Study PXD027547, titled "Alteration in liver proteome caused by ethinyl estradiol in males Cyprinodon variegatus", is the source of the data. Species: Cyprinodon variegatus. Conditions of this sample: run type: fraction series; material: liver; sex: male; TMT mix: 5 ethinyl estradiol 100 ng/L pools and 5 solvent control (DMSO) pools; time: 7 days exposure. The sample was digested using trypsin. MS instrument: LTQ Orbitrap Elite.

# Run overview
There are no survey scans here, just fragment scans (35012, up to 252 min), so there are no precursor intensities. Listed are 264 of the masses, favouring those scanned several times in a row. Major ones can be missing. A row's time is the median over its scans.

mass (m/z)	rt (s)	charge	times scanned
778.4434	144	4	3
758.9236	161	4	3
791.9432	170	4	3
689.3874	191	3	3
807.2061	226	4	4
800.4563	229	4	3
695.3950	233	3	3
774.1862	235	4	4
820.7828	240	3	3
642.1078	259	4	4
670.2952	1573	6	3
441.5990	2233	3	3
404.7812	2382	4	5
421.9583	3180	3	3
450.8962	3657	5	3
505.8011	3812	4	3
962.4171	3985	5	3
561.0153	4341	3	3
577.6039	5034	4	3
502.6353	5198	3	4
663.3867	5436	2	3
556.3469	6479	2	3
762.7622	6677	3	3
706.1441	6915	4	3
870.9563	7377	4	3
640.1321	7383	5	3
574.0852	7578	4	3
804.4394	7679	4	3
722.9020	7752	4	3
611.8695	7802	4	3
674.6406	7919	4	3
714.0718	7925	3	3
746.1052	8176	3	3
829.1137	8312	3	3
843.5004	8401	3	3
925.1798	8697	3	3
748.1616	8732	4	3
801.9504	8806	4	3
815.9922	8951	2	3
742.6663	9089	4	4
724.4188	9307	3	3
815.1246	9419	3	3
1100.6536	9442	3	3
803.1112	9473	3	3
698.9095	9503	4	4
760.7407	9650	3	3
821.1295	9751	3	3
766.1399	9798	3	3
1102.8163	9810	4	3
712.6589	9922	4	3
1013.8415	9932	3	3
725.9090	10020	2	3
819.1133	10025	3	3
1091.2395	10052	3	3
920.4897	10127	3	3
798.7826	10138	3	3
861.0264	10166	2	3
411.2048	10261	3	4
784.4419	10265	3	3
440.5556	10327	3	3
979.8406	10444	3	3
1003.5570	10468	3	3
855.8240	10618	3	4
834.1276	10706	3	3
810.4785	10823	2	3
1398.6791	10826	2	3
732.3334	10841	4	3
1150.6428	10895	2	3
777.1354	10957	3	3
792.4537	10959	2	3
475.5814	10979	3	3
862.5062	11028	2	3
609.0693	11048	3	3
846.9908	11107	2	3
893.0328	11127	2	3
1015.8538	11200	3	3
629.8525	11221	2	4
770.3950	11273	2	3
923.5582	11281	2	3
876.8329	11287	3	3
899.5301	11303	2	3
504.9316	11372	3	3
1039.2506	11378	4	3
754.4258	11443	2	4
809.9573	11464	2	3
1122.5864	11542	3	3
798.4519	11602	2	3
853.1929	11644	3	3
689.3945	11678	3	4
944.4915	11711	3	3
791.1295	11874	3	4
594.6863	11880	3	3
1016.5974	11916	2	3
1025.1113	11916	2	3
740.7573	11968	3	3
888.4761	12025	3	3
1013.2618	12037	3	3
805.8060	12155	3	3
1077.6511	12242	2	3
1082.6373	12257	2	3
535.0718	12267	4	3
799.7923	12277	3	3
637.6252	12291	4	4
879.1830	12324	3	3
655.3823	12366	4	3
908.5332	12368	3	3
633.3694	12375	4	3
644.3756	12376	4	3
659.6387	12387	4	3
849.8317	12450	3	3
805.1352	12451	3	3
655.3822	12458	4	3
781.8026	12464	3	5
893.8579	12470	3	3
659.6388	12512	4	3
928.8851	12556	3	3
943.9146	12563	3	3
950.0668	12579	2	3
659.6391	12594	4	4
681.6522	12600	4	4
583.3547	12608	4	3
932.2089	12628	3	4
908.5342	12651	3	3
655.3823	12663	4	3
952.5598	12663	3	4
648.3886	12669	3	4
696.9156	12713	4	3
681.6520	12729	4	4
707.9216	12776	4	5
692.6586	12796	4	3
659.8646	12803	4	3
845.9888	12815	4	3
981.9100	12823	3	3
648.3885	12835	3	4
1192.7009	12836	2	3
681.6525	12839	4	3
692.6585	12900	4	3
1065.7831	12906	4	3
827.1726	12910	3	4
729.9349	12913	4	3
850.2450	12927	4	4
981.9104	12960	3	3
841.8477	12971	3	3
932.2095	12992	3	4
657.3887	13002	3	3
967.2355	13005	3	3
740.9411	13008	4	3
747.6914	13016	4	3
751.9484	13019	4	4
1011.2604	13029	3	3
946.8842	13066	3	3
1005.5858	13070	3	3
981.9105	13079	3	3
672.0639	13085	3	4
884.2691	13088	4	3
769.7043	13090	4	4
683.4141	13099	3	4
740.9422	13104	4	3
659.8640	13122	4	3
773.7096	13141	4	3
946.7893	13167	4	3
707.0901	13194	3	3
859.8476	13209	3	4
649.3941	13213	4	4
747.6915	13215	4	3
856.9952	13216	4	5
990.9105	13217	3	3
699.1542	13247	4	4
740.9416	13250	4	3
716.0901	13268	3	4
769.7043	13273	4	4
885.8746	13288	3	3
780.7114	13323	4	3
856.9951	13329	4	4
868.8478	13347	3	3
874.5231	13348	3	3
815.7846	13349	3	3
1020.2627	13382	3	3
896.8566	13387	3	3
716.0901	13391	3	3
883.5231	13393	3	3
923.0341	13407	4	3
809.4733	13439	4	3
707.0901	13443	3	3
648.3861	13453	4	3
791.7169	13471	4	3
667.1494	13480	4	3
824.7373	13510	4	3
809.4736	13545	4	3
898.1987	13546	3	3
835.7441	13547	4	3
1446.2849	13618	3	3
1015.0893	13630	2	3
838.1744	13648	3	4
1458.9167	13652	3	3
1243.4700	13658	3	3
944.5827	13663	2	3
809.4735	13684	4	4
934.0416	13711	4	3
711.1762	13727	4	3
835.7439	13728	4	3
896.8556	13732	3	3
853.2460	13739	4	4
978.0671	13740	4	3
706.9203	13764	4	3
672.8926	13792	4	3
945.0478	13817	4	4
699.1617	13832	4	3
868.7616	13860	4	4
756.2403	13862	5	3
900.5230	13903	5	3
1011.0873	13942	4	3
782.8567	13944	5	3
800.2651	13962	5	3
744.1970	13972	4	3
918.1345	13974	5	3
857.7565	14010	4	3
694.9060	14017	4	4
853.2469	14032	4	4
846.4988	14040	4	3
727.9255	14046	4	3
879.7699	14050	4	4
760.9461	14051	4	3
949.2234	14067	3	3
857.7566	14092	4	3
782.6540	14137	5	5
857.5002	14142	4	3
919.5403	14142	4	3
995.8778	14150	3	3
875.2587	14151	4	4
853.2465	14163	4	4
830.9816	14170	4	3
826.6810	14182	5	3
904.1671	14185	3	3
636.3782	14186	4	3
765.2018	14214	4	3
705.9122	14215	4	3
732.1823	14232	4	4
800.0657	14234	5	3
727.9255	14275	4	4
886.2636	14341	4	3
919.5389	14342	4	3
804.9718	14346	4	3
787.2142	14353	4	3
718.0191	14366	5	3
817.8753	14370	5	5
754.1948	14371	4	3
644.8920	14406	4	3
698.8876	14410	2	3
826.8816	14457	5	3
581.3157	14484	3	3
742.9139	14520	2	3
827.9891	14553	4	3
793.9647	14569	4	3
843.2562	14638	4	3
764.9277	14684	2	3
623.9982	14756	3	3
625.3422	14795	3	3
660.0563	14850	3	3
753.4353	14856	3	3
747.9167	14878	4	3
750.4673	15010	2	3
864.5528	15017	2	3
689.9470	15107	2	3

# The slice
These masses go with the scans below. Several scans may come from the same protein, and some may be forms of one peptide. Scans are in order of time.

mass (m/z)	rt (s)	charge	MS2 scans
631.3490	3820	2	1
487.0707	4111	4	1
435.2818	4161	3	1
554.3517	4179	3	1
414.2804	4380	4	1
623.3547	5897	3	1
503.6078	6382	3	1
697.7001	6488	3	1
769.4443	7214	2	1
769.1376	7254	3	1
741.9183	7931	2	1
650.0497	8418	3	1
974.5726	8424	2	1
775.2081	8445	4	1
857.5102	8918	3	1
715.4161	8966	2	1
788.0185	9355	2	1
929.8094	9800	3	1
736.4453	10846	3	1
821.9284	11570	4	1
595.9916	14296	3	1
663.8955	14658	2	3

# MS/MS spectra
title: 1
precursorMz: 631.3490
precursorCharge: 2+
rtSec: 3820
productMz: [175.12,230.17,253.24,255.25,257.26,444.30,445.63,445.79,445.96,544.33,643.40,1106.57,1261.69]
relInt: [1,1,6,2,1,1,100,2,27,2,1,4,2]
Match: [TMT6plex]-NSIVQQGMR, highly likely
Protein: Sodium/potassium-transporting ATPase subunit alpha (A0A3Q2FU86)
Labelled peaks: [(175.12, "y1"), (230.17, "whole tag"), (544.33, "b3"), (643.40, "b4"), (1261.69, "precursor")]

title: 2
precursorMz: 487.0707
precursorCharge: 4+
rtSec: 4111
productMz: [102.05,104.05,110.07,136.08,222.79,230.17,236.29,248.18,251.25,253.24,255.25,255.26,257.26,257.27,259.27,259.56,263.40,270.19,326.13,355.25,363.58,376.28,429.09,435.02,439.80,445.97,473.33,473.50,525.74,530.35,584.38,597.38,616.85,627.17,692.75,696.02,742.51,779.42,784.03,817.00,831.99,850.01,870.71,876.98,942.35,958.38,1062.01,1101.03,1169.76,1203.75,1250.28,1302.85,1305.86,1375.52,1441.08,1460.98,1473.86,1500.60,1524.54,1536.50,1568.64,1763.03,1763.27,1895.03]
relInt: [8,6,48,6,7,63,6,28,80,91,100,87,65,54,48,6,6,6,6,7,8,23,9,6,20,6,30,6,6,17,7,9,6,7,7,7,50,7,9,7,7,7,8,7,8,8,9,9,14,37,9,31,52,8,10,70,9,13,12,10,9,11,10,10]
Match: [TMT6plex]-KYK[TMT6plex]PLDLRPK[TMT6plex], about even or K[TMT6plex]YK[TMT6plex]PLDLRPK[TMT6plex], less likely
Positional isomers that this scan does not fully resolve.
Protein: Large ribosomal subunit protein uL29 (A0A3Q2D712), if the peptide is right
Labelled peaks (best match): [(136.08, "imm. Y"), (230.17, "whole tag"), (248.18, "y4+++"), (363.58, "b5+++"), (376.28, "y1"), (439.80, "b3++"), (473.33, "y2"), (742.51, "y4"), (1203.75, "b6")]

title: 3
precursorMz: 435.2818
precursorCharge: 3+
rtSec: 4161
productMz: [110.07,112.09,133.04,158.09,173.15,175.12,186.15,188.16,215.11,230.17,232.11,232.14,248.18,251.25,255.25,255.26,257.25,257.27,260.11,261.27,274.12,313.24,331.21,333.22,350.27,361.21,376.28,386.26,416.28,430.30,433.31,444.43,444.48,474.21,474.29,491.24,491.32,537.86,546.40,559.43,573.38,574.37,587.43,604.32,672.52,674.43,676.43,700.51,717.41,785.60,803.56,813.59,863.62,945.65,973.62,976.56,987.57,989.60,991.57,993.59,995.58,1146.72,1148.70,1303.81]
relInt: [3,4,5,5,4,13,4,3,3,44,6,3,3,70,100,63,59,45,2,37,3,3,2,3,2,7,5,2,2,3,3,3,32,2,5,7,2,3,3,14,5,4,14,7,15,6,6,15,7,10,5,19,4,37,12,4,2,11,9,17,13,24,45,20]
Match: [TMT6plex]-K[TMT6plex]IIC[Carbamidomethyl]VGR, almost certain
Protein: Oxaloacetate tautomerase FAHD1, mitochondrial (A0A3Q2DQ84)
Labelled peaks: [(112.09, "imm. R-NH3"), (133.04, "imm. C(cam)"), (158.09, "y1-NH3"), (175.12, "y1"), (215.11, "y2-NH3"), (230.17, "whole tag"), (232.14, "y2"), (331.21, "y3"), (474.21, "y4-NH3"), (491.24, "y4"), (559.43, "a1"), (587.43, "b1"), (604.32, "y5"), (672.52, "a2"), (700.51, "b2"), (717.41, "y6"), (785.60, "a3"), (813.59, "b3"), (973.62, "b4")]

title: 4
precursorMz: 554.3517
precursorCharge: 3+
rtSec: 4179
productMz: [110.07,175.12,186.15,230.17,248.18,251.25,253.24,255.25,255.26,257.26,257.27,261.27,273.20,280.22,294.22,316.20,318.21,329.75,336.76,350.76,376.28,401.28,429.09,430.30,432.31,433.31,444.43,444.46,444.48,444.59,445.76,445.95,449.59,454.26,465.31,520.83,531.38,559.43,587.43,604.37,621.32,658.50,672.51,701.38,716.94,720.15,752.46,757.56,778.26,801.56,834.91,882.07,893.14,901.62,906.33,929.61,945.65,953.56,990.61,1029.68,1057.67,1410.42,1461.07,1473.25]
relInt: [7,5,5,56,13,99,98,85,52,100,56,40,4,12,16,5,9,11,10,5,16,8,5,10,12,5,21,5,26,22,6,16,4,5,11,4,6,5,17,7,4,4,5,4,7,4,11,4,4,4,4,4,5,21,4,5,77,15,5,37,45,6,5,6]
Match: [TMT6plex]-K[TMT6plex]ITQQMPK[TMT6plex], about even
Protein: Vigilin (A0A3Q2GMX5), if the peptide is right
Labelled peaks: [(230.17, "whole tag"), (294.22, "b1++"), (350.76, "b2++"), (376.28, "y1"), (401.28, "b3++"), (465.31, "b4++"), (520.83, "b5-NH3++"), (559.43, "a1"), (587.43, "b1"), (604.37, "y3"), (672.51, "a2"), (801.56, "b3"), (901.62, "a4"), (929.61, "b4"), (1029.68, "a5"), (1057.67, "b5")]

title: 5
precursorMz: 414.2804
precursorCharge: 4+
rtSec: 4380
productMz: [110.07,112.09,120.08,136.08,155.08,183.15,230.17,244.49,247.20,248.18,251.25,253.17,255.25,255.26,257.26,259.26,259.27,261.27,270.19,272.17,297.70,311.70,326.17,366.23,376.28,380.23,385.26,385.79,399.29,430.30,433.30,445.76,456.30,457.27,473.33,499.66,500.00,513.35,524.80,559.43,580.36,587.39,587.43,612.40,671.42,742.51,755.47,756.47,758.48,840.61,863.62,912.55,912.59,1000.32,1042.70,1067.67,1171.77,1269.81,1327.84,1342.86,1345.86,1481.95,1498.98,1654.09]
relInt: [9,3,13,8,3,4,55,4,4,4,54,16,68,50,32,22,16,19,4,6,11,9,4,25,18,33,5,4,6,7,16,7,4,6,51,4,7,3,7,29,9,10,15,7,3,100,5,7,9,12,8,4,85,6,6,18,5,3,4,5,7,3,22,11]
Match: [TMT6plex]-K[TMT6plex]PLDLRPK[TMT6plex], almost certain
Protein: Large ribosomal subunit protein uL29 (A0A3Q2D712)
Labelled peaks: [(112.09, "imm. R-NH3"), (230.17, "whole tag"), (326.17, "internal PLD"), (376.28, "y1"), (399.29, "b3++"), (456.30, "y2-NH3"), (473.33, "y2"), (513.35, "b5++"), (559.43, "a1"), (587.43, "b1"), (612.40, "y3-NH3"), (742.51, "y4"), (912.59, "b4"), (1067.67, "y7"), (1654.09, "precursor")]

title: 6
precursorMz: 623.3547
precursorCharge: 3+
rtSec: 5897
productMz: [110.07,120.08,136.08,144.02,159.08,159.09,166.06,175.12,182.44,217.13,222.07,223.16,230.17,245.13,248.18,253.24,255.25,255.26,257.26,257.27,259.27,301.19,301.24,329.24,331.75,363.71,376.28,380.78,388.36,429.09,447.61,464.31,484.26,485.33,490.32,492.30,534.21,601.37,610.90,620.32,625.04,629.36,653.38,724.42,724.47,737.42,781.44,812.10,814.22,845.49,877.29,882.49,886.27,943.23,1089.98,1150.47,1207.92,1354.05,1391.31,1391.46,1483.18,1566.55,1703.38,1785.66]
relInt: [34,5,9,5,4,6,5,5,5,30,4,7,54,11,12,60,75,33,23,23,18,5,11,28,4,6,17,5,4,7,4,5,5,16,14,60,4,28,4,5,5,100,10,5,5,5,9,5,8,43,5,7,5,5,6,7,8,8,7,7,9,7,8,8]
Match: [TMT6plex]-VYHPFITGAYNK[TMT6plex], almost certain
Protein: Vigilin (A0A3Q2GMX5)
Labelled peaks: [(110.07, "imm. H"), (120.08, "imm. F"), (136.08, "imm. Y"), (230.17, "whole tag"), (301.24, "a1"), (329.24, "b1"), (363.71, "b4++"), (376.28, "y1"), (464.31, "a2"), (490.32, "y2"), (492.30, "b2"), (601.37, "a3"), (629.36, "b3"), (653.38, "y3"), (724.42, "y4"), (781.44, "y5"), (882.49, "y6")]

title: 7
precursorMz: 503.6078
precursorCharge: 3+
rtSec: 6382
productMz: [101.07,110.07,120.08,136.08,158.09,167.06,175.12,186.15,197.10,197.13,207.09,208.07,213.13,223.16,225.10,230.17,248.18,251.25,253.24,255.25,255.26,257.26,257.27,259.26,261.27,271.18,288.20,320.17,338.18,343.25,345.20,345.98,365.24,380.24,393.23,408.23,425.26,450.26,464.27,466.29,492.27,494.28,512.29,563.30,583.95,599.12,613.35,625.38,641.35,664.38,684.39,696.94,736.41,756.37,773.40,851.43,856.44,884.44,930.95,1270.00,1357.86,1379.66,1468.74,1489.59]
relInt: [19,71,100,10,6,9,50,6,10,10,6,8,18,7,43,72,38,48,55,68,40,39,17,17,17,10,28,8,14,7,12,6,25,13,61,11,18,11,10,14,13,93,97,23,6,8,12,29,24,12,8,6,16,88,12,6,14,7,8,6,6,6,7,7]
Match: [TMT6plex]-YTFDQLSHLR, almost certain
Protein: Aldehyde dehydrogenase (A0A3Q2E4Q9)
Labelled peaks: [(101.07, "imm. Q"), (110.07, "imm. H"), (120.08, "imm. F"), (136.08, "imm. Y"), (158.09, "y1-NH3"), (175.12, "y1"), (197.10, "internal SH-CO"), (207.09, "internal SH-H2O"), (213.13, "y3++"), (225.10, "internal SH"), (230.17, "whole tag"), (271.18, "y2-NH3"), (288.20, "y2"), (320.17, "internal LSH-H2O"), (338.18, "internal LSH"), (365.24, "a1"), (393.23, "b1"), (408.23, "y3-NH3"), (425.26, "y3"), (466.29, "a2"), (494.28, "b2"), (512.29, "y4"), (613.35, "a3"), (625.38, "y5"), (641.35, "b3"), (736.41, "y6-NH3"), (756.37, "b4"), (851.43, "y7-NH3"), (856.44, "a5"), (884.44, "b5")]

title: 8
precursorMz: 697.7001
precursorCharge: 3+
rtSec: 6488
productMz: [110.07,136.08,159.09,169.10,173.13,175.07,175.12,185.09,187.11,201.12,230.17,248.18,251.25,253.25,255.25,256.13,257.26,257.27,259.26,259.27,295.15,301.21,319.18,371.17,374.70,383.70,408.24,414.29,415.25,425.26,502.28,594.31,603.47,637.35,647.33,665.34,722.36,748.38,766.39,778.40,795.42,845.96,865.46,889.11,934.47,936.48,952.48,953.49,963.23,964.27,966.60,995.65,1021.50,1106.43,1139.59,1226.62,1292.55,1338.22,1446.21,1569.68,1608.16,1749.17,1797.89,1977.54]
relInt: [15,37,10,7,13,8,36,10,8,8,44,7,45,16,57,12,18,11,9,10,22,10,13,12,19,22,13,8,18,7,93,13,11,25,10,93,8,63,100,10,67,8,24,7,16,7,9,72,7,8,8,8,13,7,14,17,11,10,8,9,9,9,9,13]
Match: [TMT6plex]-ANSYTVSSVSAPSWLHR, almost certain
Protein: Vigilin (A0A3Q2GMX5)
Labelled peaks: [(110.07, "imm. H"), (136.08, "imm. Y"), (159.09, "imm. W"), (169.10, "internal AP"), (173.13, "internal TV-CO"), (175.07, "internal SS"), (175.12, "y1"), (185.09, "internal PS"), (187.11, "internal VS"), (201.12, "internal TV"), (230.17, "whole tag"), (256.13, "internal SAP"), (295.15, "y2-NH3"), (301.21, "b1"), (371.17, "internal PSW"), (408.24, "y3-NH3"), (415.25, "b2"), (425.26, "y3"), (502.28, "b3"), (594.31, "y4-NH3"), (637.35, "a4"), (647.33, "b4-H2O"), (665.34, "b4"), (748.38, "b5-H2O"), (766.39, "b5"), (778.40, "y6-NH3"), (795.42, "y6"), (865.46, "b6"), (953.49, "y8"), (1021.50, "b8-H2O"), (1139.59, "y10"), (1226.62, "y11")]

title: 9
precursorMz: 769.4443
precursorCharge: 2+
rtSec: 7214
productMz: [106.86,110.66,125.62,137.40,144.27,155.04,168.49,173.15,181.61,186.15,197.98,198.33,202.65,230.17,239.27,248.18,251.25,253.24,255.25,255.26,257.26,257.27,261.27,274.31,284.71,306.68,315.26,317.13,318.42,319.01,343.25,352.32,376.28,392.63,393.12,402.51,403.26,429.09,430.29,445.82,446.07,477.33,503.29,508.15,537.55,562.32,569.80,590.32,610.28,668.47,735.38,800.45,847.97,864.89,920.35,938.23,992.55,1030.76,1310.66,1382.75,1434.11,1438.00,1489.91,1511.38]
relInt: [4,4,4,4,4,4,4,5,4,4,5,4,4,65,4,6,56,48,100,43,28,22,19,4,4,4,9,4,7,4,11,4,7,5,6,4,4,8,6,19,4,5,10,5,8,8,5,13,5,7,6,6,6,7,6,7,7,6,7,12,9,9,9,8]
Match: [TMT6plex]-IC[Carbamidomethyl]SPLFNTK[TMT6plex], more likely than not
Protein: UDP-N-acetylglucosamine--peptide N-acetylglucosaminyltransferase 110 kDa subunit (A0A3Q2EJC5), if the peptide is right
Labelled peaks: [(230.17, "whole tag"), (315.26, "a1"), (343.25, "b1"), (376.28, "y1"), (477.33, "y2"), (503.29, "b2"), (562.32, "a3"), (590.32, "b3"), (800.45, "b5")]

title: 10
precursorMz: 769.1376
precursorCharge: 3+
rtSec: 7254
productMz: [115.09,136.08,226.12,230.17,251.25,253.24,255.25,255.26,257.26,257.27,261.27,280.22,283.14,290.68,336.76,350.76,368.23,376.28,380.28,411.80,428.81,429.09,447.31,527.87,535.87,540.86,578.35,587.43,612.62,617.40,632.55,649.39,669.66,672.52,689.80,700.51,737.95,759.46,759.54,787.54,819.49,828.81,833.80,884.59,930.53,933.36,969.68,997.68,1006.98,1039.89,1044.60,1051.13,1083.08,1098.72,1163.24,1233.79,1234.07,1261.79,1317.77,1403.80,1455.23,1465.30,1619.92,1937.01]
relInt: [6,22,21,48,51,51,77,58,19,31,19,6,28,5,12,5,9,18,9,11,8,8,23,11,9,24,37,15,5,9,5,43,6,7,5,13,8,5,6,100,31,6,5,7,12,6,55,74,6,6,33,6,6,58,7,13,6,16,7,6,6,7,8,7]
Match: [TMT6plex]-K[TMT6plex]LSPITYPQGLAMAK[TMT6plex], almost certain
Protein: small monomeric GTPase (A0A3Q2DB59)
Labelled peaks: [(136.08, "imm. Y"), (226.12, "internal PQ"), (230.17, "whole tag"), (283.14, "internal PQG"), (350.76, "b2++"), (376.28, "y1"), (447.31, "y2"), (540.86, "b6-H2O++"), (578.35, "y3"), (587.43, "b1"), (649.39, "y4"), (672.52, "a2"), (700.51, "b2"), (759.54, "a3"), (787.54, "b3"), (819.49, "y6"), (930.53, "y7-NH3"), (969.68, "a5"), (997.68, "b5"), (1044.60, "y8"), (1098.72, "b6"), (1233.79, "a7"), (1261.79, "b7"), (1403.80, "y11-H2O")]

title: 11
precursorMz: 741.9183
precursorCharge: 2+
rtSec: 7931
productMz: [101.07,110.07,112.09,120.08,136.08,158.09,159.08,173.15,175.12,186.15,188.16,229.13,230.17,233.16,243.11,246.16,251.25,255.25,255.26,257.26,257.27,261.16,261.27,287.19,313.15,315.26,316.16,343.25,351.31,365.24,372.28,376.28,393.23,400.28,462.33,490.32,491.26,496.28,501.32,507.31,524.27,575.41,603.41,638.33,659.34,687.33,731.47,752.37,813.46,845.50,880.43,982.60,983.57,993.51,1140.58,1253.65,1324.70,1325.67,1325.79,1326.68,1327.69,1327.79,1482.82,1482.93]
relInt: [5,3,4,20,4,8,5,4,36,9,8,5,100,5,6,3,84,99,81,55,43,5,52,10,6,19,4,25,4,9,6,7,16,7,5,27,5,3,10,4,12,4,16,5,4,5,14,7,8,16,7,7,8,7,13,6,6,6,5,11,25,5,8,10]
Match: [TMT6plex]-LFLQNFSASAR, almost certain
Protein: Parvalbumin (A0A3Q2D059)
Labelled peaks: [(101.07, "imm. Q"), (112.09, "imm. R-NH3"), (120.08, "imm. F"), (158.09, "y1-NH3"), (175.12, "y1"), (229.13, "y2-NH3"), (230.17, "whole tag"), (246.16, "y2"), (315.26, "a1"), (316.16, "y3-NH3"), (343.25, "b1"), (462.33, "a2"), (490.32, "b2"), (491.26, "y5"), (575.41, "a3"), (603.41, "b3"), (638.33, "y6"), (731.47, "b4"), (752.37, "y7"), (845.50, "b5"), (880.43, "y8"), (993.51, "y9"), (1140.58, "y10"), (1482.82, "precursor")]

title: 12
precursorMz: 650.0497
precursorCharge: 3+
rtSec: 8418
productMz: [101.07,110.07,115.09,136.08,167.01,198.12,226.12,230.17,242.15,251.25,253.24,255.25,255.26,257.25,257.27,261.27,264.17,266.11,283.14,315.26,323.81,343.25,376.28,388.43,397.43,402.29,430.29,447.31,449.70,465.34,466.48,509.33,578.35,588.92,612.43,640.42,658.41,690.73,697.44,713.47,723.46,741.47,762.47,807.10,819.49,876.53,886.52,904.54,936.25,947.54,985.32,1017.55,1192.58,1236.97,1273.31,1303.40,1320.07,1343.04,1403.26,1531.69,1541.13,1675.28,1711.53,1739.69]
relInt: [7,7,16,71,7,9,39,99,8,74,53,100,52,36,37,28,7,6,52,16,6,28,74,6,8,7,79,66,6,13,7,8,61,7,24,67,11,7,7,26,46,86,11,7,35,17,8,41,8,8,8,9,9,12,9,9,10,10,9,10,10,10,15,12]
Against scan 10, this peptide measures about 357.26 Da lighter. Shared peaks include scan 10's y1, y2, y3 and y6. Moved by the same mass: that scan's b2 to 343.25 (b1 here), b3 to 430.29 (b2 here), b5 to 640.42 (b4 here), b6 to 741.47 (b5 here), b7 to 904.54 (b6 here).
Match: [TMT6plex]-LSPITYPQGLAMAK[TMT6plex], almost certain
Protein: small monomeric GTPase (A0A3Q2DB59)
Labelled peaks: [(101.07, "imm. Q"), (136.08, "imm. Y"), (198.12, "internal PQ-CO"), (226.12, "internal PQ"), (230.17, "whole tag"), (242.15, "internal GLA"), (283.14, "internal PQG"), (315.26, "a1"), (343.25, "b1"), (376.28, "y1"), (402.29, "a2"), (430.29, "b2"), (447.31, "y2"), (509.33, "b3-H2O"), (578.35, "y3"), (612.43, "a4"), (640.42, "b4"), (723.46, "b5-H2O"), (741.47, "b5"), (762.47, "y5"), (819.49, "y6"), (876.53, "a6"), (886.52, "b6-H2O"), (904.54, "b6")]

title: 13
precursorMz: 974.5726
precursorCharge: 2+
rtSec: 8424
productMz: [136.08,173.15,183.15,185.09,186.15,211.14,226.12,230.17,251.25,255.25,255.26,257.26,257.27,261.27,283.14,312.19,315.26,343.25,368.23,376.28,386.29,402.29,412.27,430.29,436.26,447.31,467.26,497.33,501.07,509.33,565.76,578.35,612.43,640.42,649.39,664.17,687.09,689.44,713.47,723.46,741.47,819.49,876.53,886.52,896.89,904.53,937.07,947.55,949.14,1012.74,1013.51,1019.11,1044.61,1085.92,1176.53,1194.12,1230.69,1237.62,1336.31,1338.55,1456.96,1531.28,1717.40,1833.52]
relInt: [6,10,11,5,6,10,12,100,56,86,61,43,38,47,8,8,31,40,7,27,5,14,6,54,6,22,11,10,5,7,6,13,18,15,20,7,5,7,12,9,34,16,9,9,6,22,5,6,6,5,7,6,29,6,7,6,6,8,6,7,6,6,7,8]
The same neutral mass as scan 12, in a different charge state and at about the same time. Recurring here: that scan's b2, b4, b5, b6, y1, y2, y3 and y6.
Match: [TMT6plex]-LSPITYPQGLAMAK[TMT6plex], almost certain
Protein: small monomeric GTPase (A0A3Q2DB59)
Labelled peaks: [(136.08, "imm. Y"), (230.17, "whole tag"), (283.14, "internal PQG"), (312.19, "internal PIT"), (315.26, "a1"), (343.25, "b1"), (376.28, "y1"), (402.29, "a2"), (412.27, "b2-H2O"), (430.29, "b2"), (447.31, "y2"), (467.26, "internal PQGLA"), (509.33, "b3-H2O"), (578.35, "y3"), (612.43, "a4"), (640.42, "b4"), (649.39, "y4"), (713.47, "a5"), (723.46, "b5-H2O"), (741.47, "b5"), (819.49, "y6"), (876.53, "a6"), (886.52, "b6-H2O"), (904.53, "b6"), (947.55, "y7"), (1044.61, "y8")]

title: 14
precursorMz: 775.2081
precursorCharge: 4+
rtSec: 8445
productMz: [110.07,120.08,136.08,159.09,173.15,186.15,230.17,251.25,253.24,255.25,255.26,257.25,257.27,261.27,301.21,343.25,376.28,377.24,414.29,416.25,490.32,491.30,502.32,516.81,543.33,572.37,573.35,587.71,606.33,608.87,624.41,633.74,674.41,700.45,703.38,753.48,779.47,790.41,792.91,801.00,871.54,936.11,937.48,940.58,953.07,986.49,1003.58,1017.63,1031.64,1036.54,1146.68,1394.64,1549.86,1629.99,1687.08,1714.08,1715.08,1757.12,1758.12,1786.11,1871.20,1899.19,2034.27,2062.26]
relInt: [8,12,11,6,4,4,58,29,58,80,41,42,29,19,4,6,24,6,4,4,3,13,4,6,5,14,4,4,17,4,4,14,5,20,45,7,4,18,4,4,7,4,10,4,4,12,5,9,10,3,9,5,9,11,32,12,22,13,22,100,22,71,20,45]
Match: [TMT6plex]-FINK[TMT6plex]GEK[TMT6plex]PLALYVFSPDDK[TMT6plex], almost certain
Protein: Aldehyde dehydrogenase (A0A3Q2E4Q9)
Labelled peaks: [(120.08, "imm. F"), (136.08, "imm. Y"), (230.17, "whole tag"), (376.28, "y1"), (377.24, "b1"), (490.32, "b2"), (491.30, "y2"), (502.32, "b7+++"), (572.37, "b9+++"), (606.33, "y3"), (633.74, "b11+++"), (703.38, "y4"), (790.41, "y5"), (937.48, "y6"), (1031.64, "b12++"), (1036.54, "y7"), (1687.08, "a9"), (1715.08, "b9"), (1758.12, "a10"), (1786.11, "b10"), (1871.20, "a11"), (1899.19, "b11"), (2034.27, "a12"), (2062.26, "b12")]

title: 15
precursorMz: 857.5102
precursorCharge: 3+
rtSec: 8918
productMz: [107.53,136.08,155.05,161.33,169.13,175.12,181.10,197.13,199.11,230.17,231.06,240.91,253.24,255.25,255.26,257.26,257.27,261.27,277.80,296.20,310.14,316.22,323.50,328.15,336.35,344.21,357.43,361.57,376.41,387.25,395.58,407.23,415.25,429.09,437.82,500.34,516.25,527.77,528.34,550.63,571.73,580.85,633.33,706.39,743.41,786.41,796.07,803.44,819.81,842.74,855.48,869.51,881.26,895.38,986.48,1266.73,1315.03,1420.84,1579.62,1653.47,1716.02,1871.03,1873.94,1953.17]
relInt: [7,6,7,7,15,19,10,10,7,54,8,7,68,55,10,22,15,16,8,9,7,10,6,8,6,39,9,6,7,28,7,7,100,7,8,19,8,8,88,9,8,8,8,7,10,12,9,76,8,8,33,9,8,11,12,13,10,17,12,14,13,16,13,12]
Match: [TMT6plex]-NAIPTEPVVFLK[TMT6plex]PPSAYLR, almost certain
Protein: Oxaloacetate tautomerase FAHD1, mitochondrial (A0A3Q2DQ84)
Labelled peaks: [(136.08, "imm. Y"), (169.13, "internal PV-CO"), (175.12, "y1"), (181.10, "internal PT-H2O"), (197.13, "internal PV"), (199.11, "internal PT"), (230.17, "whole tag"), (296.20, "internal PVV"), (310.14, "internal PTE-H2O"), (316.22, "a1"), (328.15, "internal PTE"), (344.21, "b1"), (387.25, "a2"), (415.25, "b2"), (500.34, "a3"), (516.25, "internal PPSAY"), (528.34, "b3"), (580.85, "y8++"), (706.39, "y6"), (786.41, "y7-NH3"), (803.44, "y7"), (855.48, "b6"), (1420.84, "y10"), (1716.02, "y13")]

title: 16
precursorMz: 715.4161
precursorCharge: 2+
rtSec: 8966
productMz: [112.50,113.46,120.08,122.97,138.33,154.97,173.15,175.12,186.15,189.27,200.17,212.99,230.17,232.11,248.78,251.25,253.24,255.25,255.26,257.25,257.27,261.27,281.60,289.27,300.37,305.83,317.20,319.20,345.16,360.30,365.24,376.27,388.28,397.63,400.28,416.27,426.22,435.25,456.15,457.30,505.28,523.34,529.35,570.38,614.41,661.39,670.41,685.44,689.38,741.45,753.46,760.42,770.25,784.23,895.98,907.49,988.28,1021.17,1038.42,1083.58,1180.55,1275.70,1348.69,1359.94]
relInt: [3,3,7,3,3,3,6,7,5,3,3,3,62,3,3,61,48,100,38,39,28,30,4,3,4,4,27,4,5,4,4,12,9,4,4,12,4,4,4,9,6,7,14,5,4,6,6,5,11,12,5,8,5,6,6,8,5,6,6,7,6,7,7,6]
Match: [TMT6plex]-SVLC[Carbamidomethyl]AFFK[TMT6plex], almost certain
Protein: Zinc finger CCCH domain-containing protein 15 (A0A3Q2D5K0)
Labelled peaks: [(120.08, "imm. F"), (230.17, "whole tag"), (317.20, "b1"), (376.27, "y1"), (388.28, "a2"), (416.27, "b2"), (523.34, "y2"), (529.35, "b3"), (661.39, "a4"), (670.41, "y3"), (689.38, "b4"), (741.45, "y4"), (760.42, "b5"), (907.49, "b6")]

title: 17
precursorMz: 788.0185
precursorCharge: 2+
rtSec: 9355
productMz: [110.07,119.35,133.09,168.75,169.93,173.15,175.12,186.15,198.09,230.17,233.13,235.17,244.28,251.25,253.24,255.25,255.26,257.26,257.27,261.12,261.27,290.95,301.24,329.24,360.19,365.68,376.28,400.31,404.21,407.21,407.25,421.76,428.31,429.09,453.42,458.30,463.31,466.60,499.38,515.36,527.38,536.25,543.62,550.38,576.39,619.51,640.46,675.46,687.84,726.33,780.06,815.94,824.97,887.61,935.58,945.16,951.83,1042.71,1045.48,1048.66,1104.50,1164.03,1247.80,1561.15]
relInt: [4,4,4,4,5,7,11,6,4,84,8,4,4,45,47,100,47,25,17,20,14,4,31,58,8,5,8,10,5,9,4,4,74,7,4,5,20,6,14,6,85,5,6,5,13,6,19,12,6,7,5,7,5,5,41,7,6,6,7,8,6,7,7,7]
Match: [TMT6plex]-VVVIPYVLSK[TMT6plex], almost certain
Protein: Acetoacetyl-CoA synthetase (A0A3Q2CVV0)
Labelled peaks: [(230.17, "whole tag"), (301.24, "a1"), (329.24, "b1"), (360.19, "internal PYV"), (376.28, "y1"), (400.31, "a2"), (428.31, "b2"), (463.31, "y2"), (499.38, "a3"), (527.38, "b3"), (576.39, "y3"), (640.46, "b4"), (675.46, "y4"), (935.58, "y6"), (1048.66, "y7")]

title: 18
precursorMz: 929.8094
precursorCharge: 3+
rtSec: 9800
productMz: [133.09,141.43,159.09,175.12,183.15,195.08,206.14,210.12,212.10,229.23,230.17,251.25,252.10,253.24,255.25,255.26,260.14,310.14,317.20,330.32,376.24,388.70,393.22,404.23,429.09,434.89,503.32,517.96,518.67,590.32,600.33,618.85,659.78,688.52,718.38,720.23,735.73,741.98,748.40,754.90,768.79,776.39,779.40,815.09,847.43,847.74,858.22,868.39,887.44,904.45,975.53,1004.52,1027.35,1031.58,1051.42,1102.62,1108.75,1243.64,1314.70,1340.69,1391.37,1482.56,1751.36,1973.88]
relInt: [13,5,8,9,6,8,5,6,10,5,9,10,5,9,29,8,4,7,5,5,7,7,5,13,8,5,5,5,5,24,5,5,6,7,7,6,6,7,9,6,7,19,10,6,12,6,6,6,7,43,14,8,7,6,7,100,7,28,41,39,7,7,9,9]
Match: unidentified

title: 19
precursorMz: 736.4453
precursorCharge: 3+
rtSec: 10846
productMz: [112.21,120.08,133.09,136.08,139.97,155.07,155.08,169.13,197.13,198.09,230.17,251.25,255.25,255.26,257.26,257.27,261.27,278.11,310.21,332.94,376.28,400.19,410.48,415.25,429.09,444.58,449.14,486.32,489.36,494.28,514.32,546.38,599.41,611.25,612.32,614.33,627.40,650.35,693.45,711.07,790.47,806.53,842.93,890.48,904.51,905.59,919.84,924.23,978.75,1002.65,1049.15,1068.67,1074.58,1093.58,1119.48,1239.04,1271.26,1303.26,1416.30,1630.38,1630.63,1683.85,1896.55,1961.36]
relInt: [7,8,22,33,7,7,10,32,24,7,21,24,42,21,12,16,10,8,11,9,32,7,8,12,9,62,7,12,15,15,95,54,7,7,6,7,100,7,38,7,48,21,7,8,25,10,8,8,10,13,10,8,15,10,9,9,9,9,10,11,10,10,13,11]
Match: [TMT6plex]-ANVIYNTSLPVLFGIK[TMT6plex], almost certain
Protein: Sulfide:quinone oxidoreductase, mitochondrial (A0A3Q2CNB5)
Labelled peaks: [(120.08, "imm. F"), (136.08, "imm. Y"), (169.13, "internal PV-CO"), (197.13, "internal PV"), (230.17, "whole tag"), (278.11, "internal YN"), (310.21, "internal LPV"), (376.28, "y1"), (415.25, "b2"), (486.32, "a3"), (489.36, "y2"), (514.32, "b3"), (546.38, "y3"), (599.41, "a4"), (627.40, "b4"), (693.45, "y4"), (790.47, "b5"), (806.53, "y5"), (904.51, "b6"), (905.59, "y6"), (1002.65, "y7"), (1074.58, "b8-H2O")]

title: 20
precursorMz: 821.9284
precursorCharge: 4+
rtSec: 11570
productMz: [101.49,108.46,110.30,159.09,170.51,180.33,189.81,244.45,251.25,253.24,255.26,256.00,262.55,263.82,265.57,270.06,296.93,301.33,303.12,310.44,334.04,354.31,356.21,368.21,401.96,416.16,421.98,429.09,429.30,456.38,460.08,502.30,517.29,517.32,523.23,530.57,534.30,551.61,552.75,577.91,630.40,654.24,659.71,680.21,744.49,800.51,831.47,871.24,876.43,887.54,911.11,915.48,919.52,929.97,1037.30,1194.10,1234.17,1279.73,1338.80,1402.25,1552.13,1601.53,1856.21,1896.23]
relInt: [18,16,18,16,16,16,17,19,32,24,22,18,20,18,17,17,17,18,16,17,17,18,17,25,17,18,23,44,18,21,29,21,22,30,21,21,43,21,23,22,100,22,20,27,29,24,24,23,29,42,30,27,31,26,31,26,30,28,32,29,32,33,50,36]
Match: [TMT6plex]-STVLLGSISGGTDIVSC[Carbamidomethyl]FMGQNPTVPVYR, about even
Protein: Acetoacetyl-CoA synthetase (A0A3Q2CVV0), if the peptide is right
Labelled peaks: [(517.29, "y4-NH3"), (517.32, "b3"), (534.30, "y4"), (630.40, "b4"), (800.51, "b6"), (831.47, "y7"), (887.54, "b7")]

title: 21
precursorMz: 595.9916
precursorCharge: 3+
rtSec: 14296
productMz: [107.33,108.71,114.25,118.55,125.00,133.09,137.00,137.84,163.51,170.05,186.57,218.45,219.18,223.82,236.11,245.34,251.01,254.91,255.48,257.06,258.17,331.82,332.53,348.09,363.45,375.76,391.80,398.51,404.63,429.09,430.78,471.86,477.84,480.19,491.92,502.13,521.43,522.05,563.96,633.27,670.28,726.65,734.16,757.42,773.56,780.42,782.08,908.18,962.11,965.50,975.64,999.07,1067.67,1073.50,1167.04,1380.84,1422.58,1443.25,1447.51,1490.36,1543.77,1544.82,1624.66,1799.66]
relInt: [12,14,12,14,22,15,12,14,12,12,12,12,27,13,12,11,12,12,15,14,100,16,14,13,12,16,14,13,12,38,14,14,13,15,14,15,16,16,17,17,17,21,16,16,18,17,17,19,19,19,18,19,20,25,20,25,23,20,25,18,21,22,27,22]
Match: none found

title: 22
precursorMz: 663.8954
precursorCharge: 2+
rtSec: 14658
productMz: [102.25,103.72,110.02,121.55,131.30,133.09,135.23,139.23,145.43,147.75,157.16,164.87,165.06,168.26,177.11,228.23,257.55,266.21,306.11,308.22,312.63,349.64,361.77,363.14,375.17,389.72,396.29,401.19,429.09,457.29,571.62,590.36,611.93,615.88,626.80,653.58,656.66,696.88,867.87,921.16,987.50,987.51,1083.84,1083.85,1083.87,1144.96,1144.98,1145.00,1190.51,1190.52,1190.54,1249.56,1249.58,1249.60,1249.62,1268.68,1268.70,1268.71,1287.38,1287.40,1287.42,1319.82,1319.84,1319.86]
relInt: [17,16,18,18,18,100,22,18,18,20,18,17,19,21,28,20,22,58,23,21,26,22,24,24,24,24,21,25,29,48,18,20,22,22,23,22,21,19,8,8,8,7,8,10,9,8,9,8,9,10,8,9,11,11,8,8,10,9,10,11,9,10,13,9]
Match: unknown

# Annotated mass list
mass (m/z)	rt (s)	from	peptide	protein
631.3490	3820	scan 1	[TMT6plex]-NSIVQQGMR	Sodium/potassium-transporting ATPase subunit alpha (A0A3Q2FU86)
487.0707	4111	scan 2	[TMT6plex]-KYK[TMT6plex]PLDLRPK[TMT6plex] (only a guess)	Large ribosomal subunit protein uL29 (A0A3Q2D712), if the peptide is right
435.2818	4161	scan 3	[TMT6plex]-K[TMT6plex]IIC[Carbamidomethyl]VGR	Oxaloacetate tautomerase FAHD1, mitochondrial (A0A3Q2DQ84)
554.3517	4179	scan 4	[TMT6plex]-K[TMT6plex]ITQQMPK[TMT6plex] (uncertain)	Vigilin (A0A3Q2GMX5), if the peptide is right
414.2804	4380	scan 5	[TMT6plex]-K[TMT6plex]PLDLRPK[TMT6plex]	Large ribosomal subunit protein uL29 (A0A3Q2D712)
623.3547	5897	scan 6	[TMT6plex]-VYHPFITGAYNK[TMT6plex]	Vigilin (A0A3Q2GMX5)
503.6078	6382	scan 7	[TMT6plex]-YTFDQLSHLR	Aldehyde dehydrogenase (A0A3Q2E4Q9)
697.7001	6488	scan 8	[TMT6plex]-ANSYTVSSVSAPSWLHR	Vigilin (A0A3Q2GMX5)
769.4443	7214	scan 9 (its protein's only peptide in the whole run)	[TMT6plex]-IC[Carbamidomethyl]SPLFNTK[TMT6plex] (uncertain)	UDP-N-acetylglucosamine--peptide N-acetylglucosaminyltransferase 110 kDa subunit (A0A3Q2EJC5), if the peptide is right (rests on one peptide)
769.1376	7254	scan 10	[TMT6plex]-K[TMT6plex]LSPITYPQGLAMAK[TMT6plex]	small monomeric GTPase (A0A3Q2DB59)
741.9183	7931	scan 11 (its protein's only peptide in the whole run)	[TMT6plex]-LFLQNFSASAR	Parvalbumin (A0A3Q2D059) (rests on one peptide)
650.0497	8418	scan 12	[TMT6plex]-LSPITYPQGLAMAK[TMT6plex]	small monomeric GTPase (A0A3Q2DB59)
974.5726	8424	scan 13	[TMT6plex]-LSPITYPQGLAMAK[TMT6plex]	small monomeric GTPase (A0A3Q2DB59)
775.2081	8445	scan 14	[TMT6plex]-FINK[TMT6plex]GEK[TMT6plex]PLALYVFSPDDK[TMT6plex]	Aldehyde dehydrogenase (A0A3Q2E4Q9)
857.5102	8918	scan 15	[TMT6plex]-NAIPTEPVVFLK[TMT6plex]PPSAYLR	Oxaloacetate tautomerase FAHD1, mitochondrial (A0A3Q2DQ84)
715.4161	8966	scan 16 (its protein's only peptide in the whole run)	[TMT6plex]-SVLC[Carbamidomethyl]AFFK[TMT6plex]	Zinc finger CCCH domain-containing protein 15 (A0A3Q2D5K0) (rests on one peptide)
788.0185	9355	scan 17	[TMT6plex]-VVVIPYVLSK[TMT6plex]	Acetoacetyl-CoA synthetase (A0A3Q2CVV0)
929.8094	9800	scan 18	unknown	-
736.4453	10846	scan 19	[TMT6plex]-ANVIYNTSLPVLFGIK[TMT6plex]	Sulfide:quinone oxidoreductase, mitochondrial (A0A3Q2CNB5)
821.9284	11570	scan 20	[TMT6plex]-STVLLGSISGGTDIVSC[Carbamidomethyl]FMGQNPTVPVYR (uncertain)	Acetoacetyl-CoA synthetase (A0A3Q2CVV0), if the peptide is right
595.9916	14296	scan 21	unknown	-
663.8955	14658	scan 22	unknown	-

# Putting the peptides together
- Scans 3 and 15: 2 peptides of Oxaloacetate tautomerase FAHD1, mitochondrial (A0A3Q2DQ84). These scans cover residues 15-21 and 32-50 of its 222 residues.
- Scans 6 and 8: 2 peptides of Vigilin (A0A3Q2GMX5). These scans cover residues 233-244 and 362-378 of its 1270 residues. Scan 4 may belong here too.
- Scans 7 and 14: 2 peptides of Aldehyde dehydrogenase (A0A3Q2E4Q9). These scans cover residues 357-375 and 420-429 of its 515 residues.
- Scans 10, 12 and 13: 2 peptides of small monomeric GTPase (A0A3Q2DB59). These scans cover residues 133-147 of its 192 residues.